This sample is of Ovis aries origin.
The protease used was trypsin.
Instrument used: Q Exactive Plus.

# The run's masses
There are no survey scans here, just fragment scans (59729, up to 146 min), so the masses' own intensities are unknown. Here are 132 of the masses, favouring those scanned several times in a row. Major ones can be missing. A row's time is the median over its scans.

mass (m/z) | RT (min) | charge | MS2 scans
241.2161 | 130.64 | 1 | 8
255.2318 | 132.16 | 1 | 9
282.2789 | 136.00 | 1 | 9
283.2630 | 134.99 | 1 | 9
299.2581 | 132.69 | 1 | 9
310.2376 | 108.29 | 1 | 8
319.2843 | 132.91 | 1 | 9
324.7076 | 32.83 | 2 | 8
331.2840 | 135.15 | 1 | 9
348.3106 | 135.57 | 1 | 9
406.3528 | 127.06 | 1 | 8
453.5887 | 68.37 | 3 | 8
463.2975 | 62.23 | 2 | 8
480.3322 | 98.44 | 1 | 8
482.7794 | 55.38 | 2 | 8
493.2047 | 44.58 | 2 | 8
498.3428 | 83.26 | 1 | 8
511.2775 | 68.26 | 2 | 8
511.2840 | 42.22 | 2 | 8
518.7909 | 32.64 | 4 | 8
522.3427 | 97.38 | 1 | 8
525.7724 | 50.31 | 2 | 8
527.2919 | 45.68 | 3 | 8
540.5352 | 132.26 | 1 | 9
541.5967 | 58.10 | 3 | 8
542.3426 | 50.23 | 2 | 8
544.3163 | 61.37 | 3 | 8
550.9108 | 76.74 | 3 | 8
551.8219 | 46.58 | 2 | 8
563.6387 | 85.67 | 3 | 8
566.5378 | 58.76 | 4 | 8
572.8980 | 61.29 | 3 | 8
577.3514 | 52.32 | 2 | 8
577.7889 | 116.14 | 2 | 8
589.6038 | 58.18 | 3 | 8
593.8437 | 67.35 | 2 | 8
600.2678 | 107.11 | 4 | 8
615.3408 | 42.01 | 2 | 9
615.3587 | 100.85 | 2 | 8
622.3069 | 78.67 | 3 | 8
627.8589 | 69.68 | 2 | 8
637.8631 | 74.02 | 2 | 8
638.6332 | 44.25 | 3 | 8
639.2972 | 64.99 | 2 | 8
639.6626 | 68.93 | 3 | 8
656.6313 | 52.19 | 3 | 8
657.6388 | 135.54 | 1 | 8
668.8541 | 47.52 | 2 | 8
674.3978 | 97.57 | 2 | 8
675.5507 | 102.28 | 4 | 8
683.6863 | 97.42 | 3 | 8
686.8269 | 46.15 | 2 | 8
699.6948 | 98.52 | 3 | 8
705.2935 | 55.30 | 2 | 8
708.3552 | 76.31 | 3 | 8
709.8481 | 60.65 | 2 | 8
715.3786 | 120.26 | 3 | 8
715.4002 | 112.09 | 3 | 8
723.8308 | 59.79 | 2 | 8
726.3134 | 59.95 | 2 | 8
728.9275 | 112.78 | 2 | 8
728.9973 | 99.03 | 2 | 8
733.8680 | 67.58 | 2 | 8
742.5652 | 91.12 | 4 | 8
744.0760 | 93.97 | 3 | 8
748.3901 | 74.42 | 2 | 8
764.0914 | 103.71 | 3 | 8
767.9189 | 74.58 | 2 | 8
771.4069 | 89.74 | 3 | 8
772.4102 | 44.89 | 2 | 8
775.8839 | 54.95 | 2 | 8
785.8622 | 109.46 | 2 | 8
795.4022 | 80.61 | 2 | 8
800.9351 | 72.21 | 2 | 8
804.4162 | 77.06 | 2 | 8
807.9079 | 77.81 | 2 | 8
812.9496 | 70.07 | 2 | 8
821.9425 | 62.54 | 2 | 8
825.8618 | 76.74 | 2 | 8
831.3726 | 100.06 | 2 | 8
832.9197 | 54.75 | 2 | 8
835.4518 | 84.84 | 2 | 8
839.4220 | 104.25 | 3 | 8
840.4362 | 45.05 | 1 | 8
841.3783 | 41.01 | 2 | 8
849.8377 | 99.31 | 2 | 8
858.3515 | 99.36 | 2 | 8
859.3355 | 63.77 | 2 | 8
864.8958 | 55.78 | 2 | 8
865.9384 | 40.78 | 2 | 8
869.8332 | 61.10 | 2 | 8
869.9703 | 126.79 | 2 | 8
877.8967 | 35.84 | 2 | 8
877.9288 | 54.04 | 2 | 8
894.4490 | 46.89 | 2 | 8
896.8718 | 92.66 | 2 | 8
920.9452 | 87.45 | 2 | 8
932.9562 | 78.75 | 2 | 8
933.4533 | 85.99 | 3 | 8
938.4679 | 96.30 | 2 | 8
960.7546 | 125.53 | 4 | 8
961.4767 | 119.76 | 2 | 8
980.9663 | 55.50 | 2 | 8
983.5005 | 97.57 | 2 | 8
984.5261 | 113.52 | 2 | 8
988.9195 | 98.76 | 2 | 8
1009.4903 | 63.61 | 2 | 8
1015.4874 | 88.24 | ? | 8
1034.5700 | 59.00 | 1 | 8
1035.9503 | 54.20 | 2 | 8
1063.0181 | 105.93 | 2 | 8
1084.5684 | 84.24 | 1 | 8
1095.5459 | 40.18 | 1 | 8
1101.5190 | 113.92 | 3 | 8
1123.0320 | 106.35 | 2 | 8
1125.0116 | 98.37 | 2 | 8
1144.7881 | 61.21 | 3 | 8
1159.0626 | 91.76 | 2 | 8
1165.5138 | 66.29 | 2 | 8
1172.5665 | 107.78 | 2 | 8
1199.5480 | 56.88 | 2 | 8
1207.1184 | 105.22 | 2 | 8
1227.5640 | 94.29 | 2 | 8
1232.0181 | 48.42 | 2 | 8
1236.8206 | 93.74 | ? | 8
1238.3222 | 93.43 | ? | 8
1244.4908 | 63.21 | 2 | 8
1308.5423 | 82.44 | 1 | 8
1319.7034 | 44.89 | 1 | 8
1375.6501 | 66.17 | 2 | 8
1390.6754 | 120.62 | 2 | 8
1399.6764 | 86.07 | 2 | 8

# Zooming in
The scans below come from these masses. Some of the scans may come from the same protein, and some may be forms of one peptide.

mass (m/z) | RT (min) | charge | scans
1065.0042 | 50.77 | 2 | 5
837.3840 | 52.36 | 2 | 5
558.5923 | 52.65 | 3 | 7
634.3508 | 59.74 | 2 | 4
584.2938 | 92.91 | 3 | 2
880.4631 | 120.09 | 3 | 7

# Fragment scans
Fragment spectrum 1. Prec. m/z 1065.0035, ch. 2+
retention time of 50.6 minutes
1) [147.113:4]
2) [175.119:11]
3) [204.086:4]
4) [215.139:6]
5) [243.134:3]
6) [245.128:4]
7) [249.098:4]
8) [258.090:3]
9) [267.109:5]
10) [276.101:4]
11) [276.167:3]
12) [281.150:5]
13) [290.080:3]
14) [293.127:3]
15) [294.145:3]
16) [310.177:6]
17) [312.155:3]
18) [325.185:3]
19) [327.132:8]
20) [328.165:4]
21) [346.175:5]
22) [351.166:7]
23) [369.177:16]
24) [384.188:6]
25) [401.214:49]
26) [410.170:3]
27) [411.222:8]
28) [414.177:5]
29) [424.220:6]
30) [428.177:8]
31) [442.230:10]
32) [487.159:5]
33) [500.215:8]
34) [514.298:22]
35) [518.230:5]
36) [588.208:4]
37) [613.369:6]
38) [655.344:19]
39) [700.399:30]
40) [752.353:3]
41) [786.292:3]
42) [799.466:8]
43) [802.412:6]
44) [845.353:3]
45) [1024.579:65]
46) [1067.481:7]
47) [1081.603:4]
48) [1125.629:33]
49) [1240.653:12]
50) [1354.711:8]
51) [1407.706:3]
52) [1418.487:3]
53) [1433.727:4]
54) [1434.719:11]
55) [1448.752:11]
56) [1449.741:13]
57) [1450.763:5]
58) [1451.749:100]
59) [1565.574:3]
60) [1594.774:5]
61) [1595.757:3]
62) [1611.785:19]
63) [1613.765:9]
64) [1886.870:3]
Match: ELSGMC(+57.02)PNDTPQVSVLPER
Certainty: confident
Alternatives: -
Source protein: Actin-like protein 7A (JEQ12_008756, A0A6P3YHC8)
Peaks accounted for: 175.119 = y1; 215.139 = a2; 243.134 = b2; 258.090 = int C(+57.02)P; 276.101 = int SGM; 312.155 = b3-H2O; 325.185 = int PQV; 327.132 = int PND; 369.177 = b4-H2O; 384.188 = y3-NH3; 401.214 = y3; 428.177 = int PNDT; 487.159 = int C(+57.02)PND; 500.215 = b5-H2O; 514.298 = y4; 518.230 = b5; 613.369 = y5; 700.399 = y6; 799.466 = y7; 1024.579 = y9; 1125.629 = y10; 1240.653 = y11; 1433.727 = y13-H2O; 1434.719 = y13-NH3; 1451.749 = y13; 1611.785 = y14; 1886.870 = y17

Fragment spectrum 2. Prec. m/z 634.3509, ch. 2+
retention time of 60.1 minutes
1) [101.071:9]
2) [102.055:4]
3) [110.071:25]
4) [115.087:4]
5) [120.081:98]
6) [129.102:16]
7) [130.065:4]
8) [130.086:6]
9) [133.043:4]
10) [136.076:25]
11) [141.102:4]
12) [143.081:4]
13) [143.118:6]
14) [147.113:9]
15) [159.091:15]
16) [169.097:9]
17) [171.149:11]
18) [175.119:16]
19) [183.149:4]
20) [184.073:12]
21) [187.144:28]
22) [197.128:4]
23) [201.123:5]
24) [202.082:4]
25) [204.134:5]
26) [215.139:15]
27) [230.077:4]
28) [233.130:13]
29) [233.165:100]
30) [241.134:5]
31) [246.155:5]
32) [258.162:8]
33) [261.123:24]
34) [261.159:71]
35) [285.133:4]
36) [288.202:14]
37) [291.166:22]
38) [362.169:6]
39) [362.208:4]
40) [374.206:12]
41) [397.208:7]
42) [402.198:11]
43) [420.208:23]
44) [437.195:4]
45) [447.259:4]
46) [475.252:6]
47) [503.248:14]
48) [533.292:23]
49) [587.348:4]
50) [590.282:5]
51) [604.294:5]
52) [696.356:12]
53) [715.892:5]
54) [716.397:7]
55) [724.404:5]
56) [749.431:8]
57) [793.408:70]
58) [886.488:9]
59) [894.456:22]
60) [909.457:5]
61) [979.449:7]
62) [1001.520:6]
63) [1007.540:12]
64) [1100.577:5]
Match: LFLTPYIESGK
Certainty: confident
Alternatives: -
Source protein: Carboxypeptidase (JEQ12_015577, A0A836D6D6)
Peaks accounted for: 102.055 = imm(E); 120.081 = imm(F); 129.102 = y1-H2O; 130.086 = y1-NH3; 136.076 = imm(Y); 147.113 = y1; 204.134 = y2; 233.130 = int PY-CO; 233.165 = a2; 261.123 = int PY; 261.159 = b2; 291.166 = y3; 362.169 = int TPY; 362.208 = int FLT; 374.206 = int PYI; 397.208 = y7++; 402.198 = y4-H2O; 420.208 = y4; 475.252 = int LTPY; 503.248 = int PYIE; 533.292 = y5; 590.282 = int PYIES; 696.356 = y6; 793.408 = y7; 894.456 = y8; 1007.540 = y9
Likely interfering peptide: TLPAMHFVDHSFQIVR/3 at m/z 633.33, with 175.119 = y1; 215.139 = b2; 749.431 = y6; 886.488 = y7; 1001.520 = y8; 1100.577 = y9

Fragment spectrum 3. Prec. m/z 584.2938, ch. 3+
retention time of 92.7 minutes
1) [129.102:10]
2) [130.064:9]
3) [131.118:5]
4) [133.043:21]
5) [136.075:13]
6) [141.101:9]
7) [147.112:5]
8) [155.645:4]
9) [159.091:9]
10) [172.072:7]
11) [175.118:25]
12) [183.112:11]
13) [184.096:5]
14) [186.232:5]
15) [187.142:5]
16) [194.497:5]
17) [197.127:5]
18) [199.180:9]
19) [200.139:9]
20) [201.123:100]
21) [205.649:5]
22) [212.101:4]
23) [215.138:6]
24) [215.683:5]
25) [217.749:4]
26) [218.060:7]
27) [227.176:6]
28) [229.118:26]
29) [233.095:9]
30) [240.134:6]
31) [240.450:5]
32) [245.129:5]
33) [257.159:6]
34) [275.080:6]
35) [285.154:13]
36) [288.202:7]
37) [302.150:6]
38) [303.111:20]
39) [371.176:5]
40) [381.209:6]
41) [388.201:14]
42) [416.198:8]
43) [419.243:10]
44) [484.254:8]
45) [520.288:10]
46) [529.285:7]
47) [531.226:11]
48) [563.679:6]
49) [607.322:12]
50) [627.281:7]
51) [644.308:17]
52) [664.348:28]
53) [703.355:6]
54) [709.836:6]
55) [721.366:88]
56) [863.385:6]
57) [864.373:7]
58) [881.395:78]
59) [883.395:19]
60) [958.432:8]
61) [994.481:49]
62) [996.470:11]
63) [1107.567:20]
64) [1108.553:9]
Match: DLMGNILLC(+57.02)GGSTMLR
Certainty: confident
Alternatives: -
Source protein: Actin-like protein 7A (JEQ12_008756, A0A6P3YHC8)
Peaks accounted for: 133.043 = imm(C(cam)); 172.072 = int GN; 175.118 = y1; 199.180 = int IL-CO; 201.123 = a2; 218.060 = int C(+57.02)G; 227.176 = int IL; 229.118 = b2; 233.095 = int TM; 245.129 = int LM; 275.080 = int C(+57.02)GG; 285.154 = int GNI; 288.202 = y2; 302.150 = int LMG; 303.111 = int MGN; 416.198 = int LMGN; 419.243 = y3; 520.288 = y4; 531.226 = b5; 607.322 = y5; 627.281 = b6-NH3; 644.308 = b6; 664.348 = y6; 703.355 = y7-H2O; 721.366 = y7; 863.385 = y8-H2O; 864.373 = y8-NH3; 881.395 = y8; 994.481 = y9; 1107.567 = y10

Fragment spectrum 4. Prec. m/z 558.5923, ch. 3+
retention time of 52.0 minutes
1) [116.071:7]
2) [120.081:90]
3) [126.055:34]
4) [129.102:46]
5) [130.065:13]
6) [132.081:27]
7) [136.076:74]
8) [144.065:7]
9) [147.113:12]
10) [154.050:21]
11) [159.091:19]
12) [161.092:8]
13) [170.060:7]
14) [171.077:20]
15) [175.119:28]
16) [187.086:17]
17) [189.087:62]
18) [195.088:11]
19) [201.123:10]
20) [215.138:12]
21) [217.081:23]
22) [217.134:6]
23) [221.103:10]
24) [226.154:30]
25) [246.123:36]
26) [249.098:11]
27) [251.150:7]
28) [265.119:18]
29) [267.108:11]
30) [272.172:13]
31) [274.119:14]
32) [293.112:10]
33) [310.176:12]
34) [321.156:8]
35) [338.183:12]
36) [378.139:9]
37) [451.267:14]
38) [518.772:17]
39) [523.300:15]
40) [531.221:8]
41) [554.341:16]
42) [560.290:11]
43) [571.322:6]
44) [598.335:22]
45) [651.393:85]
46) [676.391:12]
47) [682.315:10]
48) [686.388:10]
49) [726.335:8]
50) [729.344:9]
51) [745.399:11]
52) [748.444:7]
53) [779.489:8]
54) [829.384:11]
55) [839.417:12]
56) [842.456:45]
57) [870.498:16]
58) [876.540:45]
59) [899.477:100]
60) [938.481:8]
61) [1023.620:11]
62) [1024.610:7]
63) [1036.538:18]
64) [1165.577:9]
Match: SEYEEHGPFFLYR
Certainty: confident
Alternatives: -
Source protein: Actin-like protein 7A (JEQ12_008756, A0A6P3YHC8)
Peaks accounted for: 120.081 = imm(F); 136.076 = imm(Y); 175.119 = y1; 189.087 = a2; 195.088 = int HG; 217.081 = b2; 249.098 = int EH-H2O; 265.119 = int EY-CO; 267.108 = int EH; 293.112 = int EY; 321.156 = y2-NH3; 338.183 = y2; 451.267 = y3; 518.772 = y8++; 598.335 = y4; 729.344 = y11++; 745.399 = y5; 842.456 = y6; 899.477 = y7; 1036.538 = y8; 1165.577 = y9

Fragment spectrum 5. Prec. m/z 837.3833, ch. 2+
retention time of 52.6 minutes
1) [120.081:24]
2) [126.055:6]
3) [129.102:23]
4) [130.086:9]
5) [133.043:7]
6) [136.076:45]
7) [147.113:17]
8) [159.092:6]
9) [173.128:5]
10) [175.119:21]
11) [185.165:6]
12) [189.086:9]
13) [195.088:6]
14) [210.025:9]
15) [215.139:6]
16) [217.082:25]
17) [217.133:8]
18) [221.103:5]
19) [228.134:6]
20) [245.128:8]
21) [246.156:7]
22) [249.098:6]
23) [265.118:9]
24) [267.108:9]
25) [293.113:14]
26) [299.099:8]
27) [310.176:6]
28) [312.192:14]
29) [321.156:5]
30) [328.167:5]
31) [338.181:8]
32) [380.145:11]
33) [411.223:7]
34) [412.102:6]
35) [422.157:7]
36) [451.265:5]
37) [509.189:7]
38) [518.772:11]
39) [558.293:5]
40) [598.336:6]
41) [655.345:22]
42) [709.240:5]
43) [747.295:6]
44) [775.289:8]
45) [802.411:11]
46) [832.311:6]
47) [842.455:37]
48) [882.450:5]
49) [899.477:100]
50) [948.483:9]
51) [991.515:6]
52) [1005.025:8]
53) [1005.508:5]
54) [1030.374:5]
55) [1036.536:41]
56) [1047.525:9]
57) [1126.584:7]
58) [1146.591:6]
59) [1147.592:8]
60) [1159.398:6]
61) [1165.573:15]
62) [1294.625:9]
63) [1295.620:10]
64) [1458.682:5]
The same neutral mass as scan 4, in a different charge state. Shared peaks include that scan's y2, y3, y4, y6, y7, y8, y8++ and y9.
Match: SEYEEHGPFFLYR
Certainty: confident
Alternatives: -
Source protein: Actin-like protein 7A (JEQ12_008756, A0A6P3YHC8)
Peaks accounted for: 120.081 = imm(F); 136.076 = imm(Y); 175.119 = y1; 189.086 = a2; 195.088 = int HG; 217.082 = b2; 217.133 = int PF-CO; 245.128 = int PF; 249.098 = int EH-H2O; 265.118 = int EY-CO; 267.108 = int EH; 293.113 = int EY; 321.156 = y2-NH3; 338.181 = y2; 380.145 = b3; 422.157 = int EYE; 451.265 = y3; 509.189 = b4; 518.772 = y8++; 598.336 = y4; 747.295 = a6; 775.289 = b6; 832.311 = b7; 842.455 = y6; 882.450 = y7-NH3; 899.477 = y7; 1036.536 = y8; 1165.573 = y9; 1294.625 = y10; 1295.620 = y10 isotope

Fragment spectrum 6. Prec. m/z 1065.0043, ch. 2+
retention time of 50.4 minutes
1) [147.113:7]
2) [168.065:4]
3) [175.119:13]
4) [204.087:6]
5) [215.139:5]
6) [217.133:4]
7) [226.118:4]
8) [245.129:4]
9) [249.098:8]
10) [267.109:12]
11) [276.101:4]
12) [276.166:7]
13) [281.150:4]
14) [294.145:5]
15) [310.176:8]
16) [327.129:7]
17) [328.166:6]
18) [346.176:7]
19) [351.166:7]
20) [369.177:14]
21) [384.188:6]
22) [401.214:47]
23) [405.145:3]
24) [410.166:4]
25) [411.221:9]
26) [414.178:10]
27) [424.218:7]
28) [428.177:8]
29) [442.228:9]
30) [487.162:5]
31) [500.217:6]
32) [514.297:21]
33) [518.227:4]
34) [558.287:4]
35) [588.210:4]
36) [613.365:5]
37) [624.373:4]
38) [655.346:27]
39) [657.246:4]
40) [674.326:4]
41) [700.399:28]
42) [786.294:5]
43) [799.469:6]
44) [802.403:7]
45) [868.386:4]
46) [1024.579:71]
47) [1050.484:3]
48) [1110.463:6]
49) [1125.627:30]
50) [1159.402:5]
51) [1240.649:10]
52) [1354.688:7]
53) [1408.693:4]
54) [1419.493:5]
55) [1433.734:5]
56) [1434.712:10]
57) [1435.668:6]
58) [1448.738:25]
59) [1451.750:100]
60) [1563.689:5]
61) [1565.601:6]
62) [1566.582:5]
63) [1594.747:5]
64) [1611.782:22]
Same precursor as scan 1 and at about the same time. The peaks in common include scan 1's y5, y6, y7, y9, y10, y11, y13 and y14.
Match: ELSGMC(+57.02)PNDTPQVSVLPER
Certainty: confident
Alternatives: -
Source protein: Actin-like protein 7A (JEQ12_008756, A0A6P3YHC8)
Peaks accounted for: 175.119 = y1; 215.139 = a2; 226.118 = int PQ; 276.101 = int SGM; 327.129 = int PND; 369.177 = b4-H2O; 384.188 = y3-NH3; 401.214 = y3; 428.177 = int PNDT; 487.162 = int C(+57.02)PND; 500.217 = b5-H2O; 514.297 = y4; 518.227 = b5; 613.365 = y5; 624.373 = int PQVSVL; 700.399 = y6; 799.469 = y7; 1024.579 = y9; 1125.627 = y10; 1240.649 = y11; 1354.688 = y12; 1433.734 = y13-H2O; 1434.712 = y13-NH3; 1451.750 = y13; 1594.747 = y14-NH3; 1611.782 = y14

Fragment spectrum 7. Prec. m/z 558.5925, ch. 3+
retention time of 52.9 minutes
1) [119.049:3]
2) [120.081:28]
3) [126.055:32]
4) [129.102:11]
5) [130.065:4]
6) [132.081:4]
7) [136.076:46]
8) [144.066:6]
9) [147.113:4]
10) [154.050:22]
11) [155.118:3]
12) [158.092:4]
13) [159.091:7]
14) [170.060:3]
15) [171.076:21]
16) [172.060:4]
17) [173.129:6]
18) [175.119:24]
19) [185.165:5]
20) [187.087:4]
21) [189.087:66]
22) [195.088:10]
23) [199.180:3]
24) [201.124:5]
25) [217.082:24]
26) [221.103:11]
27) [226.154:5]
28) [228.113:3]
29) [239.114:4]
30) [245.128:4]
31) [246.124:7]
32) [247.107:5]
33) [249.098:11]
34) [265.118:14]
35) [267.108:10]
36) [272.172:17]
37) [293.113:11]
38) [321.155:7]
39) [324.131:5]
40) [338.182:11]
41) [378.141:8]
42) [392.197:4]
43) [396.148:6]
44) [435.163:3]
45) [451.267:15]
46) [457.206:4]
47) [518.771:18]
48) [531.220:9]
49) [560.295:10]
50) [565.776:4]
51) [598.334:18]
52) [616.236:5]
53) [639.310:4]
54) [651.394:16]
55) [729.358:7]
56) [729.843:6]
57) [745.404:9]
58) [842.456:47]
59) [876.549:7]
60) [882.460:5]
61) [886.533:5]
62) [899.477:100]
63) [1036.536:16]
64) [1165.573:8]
The same precursor as scan 4. Shared peaks include scan 4's y3, y4, y5, y6, y7, y8, y8++ and y9.
Match: SEYEEHGPFFLYR
Certainty: confident
Alternatives: -
Source protein: Actin-like protein 7A (JEQ12_008756, A0A6P3YHC8)
Peaks accounted for: 120.081 = imm(F); 136.076 = imm(Y); 158.092 = y1-NH3; 175.119 = y1; 189.087 = a2; 195.088 = int HG; 217.082 = b2; 239.114 = int EH-CO; 245.128 = int PF; 249.098 = int EH-H2O; 265.118 = int EY-CO; 267.108 = int EH; 293.113 = int EY; 321.155 = y2-NH3; 324.131 = int EHG; 338.182 = y2; 378.141 = int EEH-H2O; 392.197 = int PFF; 396.148 = int EEH; 451.267 = y3; 518.771 = y8++; 598.334 = y4; 745.404 = y5; 842.456 = y6; 899.477 = y7; 1036.536 = y8; 1165.573 = y9

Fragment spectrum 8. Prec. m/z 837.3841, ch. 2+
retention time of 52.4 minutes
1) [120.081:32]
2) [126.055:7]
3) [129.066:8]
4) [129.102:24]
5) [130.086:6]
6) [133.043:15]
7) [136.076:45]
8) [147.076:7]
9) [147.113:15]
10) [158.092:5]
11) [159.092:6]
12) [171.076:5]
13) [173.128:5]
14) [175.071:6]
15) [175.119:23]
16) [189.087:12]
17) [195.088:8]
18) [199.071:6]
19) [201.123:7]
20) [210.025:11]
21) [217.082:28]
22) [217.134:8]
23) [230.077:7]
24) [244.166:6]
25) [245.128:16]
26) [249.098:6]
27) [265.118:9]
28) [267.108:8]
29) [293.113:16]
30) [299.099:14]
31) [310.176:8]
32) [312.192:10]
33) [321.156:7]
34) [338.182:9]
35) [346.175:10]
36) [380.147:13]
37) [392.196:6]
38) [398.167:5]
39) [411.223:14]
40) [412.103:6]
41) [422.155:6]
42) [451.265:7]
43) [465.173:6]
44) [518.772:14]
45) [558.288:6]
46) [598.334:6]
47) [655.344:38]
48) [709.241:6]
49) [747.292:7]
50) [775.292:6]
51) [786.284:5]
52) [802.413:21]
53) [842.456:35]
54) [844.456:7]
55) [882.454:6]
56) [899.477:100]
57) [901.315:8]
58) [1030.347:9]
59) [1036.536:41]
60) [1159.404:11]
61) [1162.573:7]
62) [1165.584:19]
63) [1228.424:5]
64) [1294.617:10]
Same neutral mass as scan 4, at another charge and at about the same time. Shared peaks include scan 4's y2, y3, y4, y6, y7, y8, y8++ and y9.
Match: SEYEEHGPFFLYR
Certainty: confident
Alternatives: -
Source protein: Actin-like protein 7A (JEQ12_008756, A0A6P3YHC8)
Peaks accounted for: 120.081 = imm(F); 136.076 = imm(Y); 158.092 = y1-NH3; 175.119 = y1; 189.087 = a2; 195.088 = int HG; 199.071 = b2-H2O; 217.082 = b2; 217.134 = int PF-CO; 245.128 = int PF; 249.098 = int EH-H2O; 265.118 = int EY-CO; 267.108 = int EH; 293.113 = int EY; 321.156 = y2-NH3; 338.182 = y2; 380.147 = b3; 392.196 = int PFF; 422.155 = int EYE; 451.265 = y3; 518.772 = y8++; 598.334 = y4; 747.292 = a6; 775.292 = b6; 842.456 = y6; 882.454 = y7-NH3; 899.477 = y7; 1036.536 = y8; 1165.584 = y9; 1294.617 = y10

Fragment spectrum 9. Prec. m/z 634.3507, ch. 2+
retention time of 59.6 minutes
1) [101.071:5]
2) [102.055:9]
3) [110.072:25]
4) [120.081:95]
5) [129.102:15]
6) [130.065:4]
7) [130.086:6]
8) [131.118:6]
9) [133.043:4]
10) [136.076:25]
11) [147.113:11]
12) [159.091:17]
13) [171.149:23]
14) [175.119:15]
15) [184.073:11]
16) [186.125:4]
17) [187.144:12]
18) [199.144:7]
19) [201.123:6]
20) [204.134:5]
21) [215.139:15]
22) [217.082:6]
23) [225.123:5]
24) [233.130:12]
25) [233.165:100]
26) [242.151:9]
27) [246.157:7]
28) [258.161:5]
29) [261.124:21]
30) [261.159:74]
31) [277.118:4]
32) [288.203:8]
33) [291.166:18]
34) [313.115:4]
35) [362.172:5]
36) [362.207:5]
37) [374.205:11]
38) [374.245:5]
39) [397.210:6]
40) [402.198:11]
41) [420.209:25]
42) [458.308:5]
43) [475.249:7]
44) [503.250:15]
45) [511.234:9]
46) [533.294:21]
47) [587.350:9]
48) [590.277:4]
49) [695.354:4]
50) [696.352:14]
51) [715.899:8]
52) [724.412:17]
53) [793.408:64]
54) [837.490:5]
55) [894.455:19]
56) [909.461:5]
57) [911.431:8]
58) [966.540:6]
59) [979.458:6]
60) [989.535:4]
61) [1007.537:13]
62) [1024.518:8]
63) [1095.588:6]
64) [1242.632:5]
The same precursor as scan 2 and at about the same time. The peaks in common include scan 2's y3, y4, y5, y6, y7, y7++, y8 and y9.
Match: LFLTPYIESGK
Certainty: confident
Alternatives: -
Source protein: Carboxypeptidase (JEQ12_015577, A0A836D6D6)
Peaks accounted for: 102.055 = imm(E); 120.081 = imm(F); 129.102 = y1-H2O; 130.086 = y1-NH3; 136.076 = imm(Y); 147.113 = y1; 186.125 = y2-H2O; 187.144 = int LT-CO; 204.134 = y2; 215.139 = int LT; 217.082 = int ES; 233.130 = int PY-CO; 233.165 = a2; 261.124 = int PY; 261.159 = b2; 291.166 = y3; 362.172 = int TPY; 362.207 = int FLT; 374.205 = int PYI; 374.245 = b3; 397.210 = y7++; 402.198 = y4-H2O; 420.209 = y4; 503.250 = int PYIE; 533.294 = y5; 590.277 = int PYIES; 696.352 = y6; 793.408 = y7; 894.455 = y8; 989.535 = y9-H2O; 1007.537 = y9

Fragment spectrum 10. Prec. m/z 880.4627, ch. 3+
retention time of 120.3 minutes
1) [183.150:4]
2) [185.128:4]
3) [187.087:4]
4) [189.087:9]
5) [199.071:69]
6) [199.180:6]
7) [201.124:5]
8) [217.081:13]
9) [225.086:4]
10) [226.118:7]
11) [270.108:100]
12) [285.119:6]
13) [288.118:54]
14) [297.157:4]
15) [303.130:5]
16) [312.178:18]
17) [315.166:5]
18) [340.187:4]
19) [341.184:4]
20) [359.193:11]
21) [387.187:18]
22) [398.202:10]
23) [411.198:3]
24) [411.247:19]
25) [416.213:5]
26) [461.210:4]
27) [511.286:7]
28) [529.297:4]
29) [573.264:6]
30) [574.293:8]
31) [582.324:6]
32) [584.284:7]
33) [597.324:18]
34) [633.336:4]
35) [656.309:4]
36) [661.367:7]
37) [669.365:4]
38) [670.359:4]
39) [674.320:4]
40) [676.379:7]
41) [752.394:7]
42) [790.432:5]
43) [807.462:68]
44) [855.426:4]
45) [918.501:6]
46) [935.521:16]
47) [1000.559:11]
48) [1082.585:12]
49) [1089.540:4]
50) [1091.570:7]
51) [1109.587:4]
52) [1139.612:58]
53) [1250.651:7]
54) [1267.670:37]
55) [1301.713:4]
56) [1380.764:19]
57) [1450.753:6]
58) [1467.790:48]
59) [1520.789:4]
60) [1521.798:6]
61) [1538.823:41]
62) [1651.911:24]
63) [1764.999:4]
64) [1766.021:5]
Match: DTAVWTGGSILASLQGFQPLWVHR
Certainty: confident
Alternatives: -
Source protein: Actin-like protein 7A (JEQ12_008756, A0A6P3YHC8)
Peaks accounted for: 185.128 = int LA; 189.087 = a2; 199.071 = b2-H2O; 201.124 = int SI; 217.081 = b2; 226.118 = int QP; 270.108 = b3-H2O; 288.118 = b3; 303.130 = int TGGS; 312.178 = y2; 315.166 = int GGSI; 359.193 = a4; 387.187 = b4; 411.247 = y3; 573.264 = b5; 597.324 = y4; 656.309 = b6-H2O; 674.320 = b6; 790.432 = y6-NH3; 807.462 = y6; 918.501 = y7-NH3; 935.521 = y7; 1082.585 = y8; 1139.612 = y9; 1250.651 = y10-NH3; 1267.670 = y10; 1380.764 = y11; 1450.753 = y12-NH3; 1467.790 = y12; 1521.798 = y13-NH3; 1538.823 = y13; 1651.911 = y14; 1764.999 = y15

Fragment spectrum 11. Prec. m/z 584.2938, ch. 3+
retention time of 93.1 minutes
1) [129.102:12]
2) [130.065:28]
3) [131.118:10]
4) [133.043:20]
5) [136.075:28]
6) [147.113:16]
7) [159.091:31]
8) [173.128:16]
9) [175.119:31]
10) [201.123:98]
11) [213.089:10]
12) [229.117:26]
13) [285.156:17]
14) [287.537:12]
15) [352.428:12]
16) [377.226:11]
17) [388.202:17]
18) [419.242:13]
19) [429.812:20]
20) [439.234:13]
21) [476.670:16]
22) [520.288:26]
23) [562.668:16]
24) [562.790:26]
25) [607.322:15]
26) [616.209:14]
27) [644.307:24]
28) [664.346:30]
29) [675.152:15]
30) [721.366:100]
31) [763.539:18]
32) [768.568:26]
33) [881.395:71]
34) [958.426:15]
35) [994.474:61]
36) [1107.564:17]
The same precursor as scan 3 and at about the same time. The peaks in common include scan 3's y3, y4, y5, y6, y7, y8, y9 and y10.
Match: DLMGNILLC(+57.02)GGSTMLR
Certainty: confident
Alternatives: -
Source protein: Actin-like protein 7A (JEQ12_008756, A0A6P3YHC8)
Peaks accounted for: 133.043 = imm(C(cam)); 175.119 = y1; 201.123 = a2; 229.117 = b2; 285.156 = int GNI; 419.242 = y3; 520.288 = y4; 607.322 = y5; 644.307 = b6; 664.346 = y6; 721.366 = y7; 881.395 = y8; 994.474 = y9; 1107.564 = y10

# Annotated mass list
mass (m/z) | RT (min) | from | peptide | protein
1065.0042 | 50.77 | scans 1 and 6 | ELSGMC(+57.02)PNDTPQVSVLPER | Actin-like protein 7A (A0A6P3YHC8)
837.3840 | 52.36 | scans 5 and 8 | SEYEEHGPFFLYR | Actin-like protein 7A (A0A6P3YHC8)
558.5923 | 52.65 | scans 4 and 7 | SEYEEHGPFFLYR | Actin-like protein 7A (A0A6P3YHC8)
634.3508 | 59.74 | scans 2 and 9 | LFLTPYIESGK | Carboxypeptidase (A0A836D6D6)
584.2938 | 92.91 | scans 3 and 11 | DLMGNILLC(+57.02)GGSTMLR | Actin-like protein 7A (A0A6P3YHC8)
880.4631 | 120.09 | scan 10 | DTAVWTGGSILASLQGFQPLWVHR | Actin-like protein 7A (A0A6P3YHC8)

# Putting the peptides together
- Scans 1, 3, 4, 5, 6, 7, 8, 10 and 11: 4 peptides of Actin-like protein 7A (JEQ12_008756, A0A6P3YHC8). These scans cover residues 356-371 and 380-435 of its 438 residues.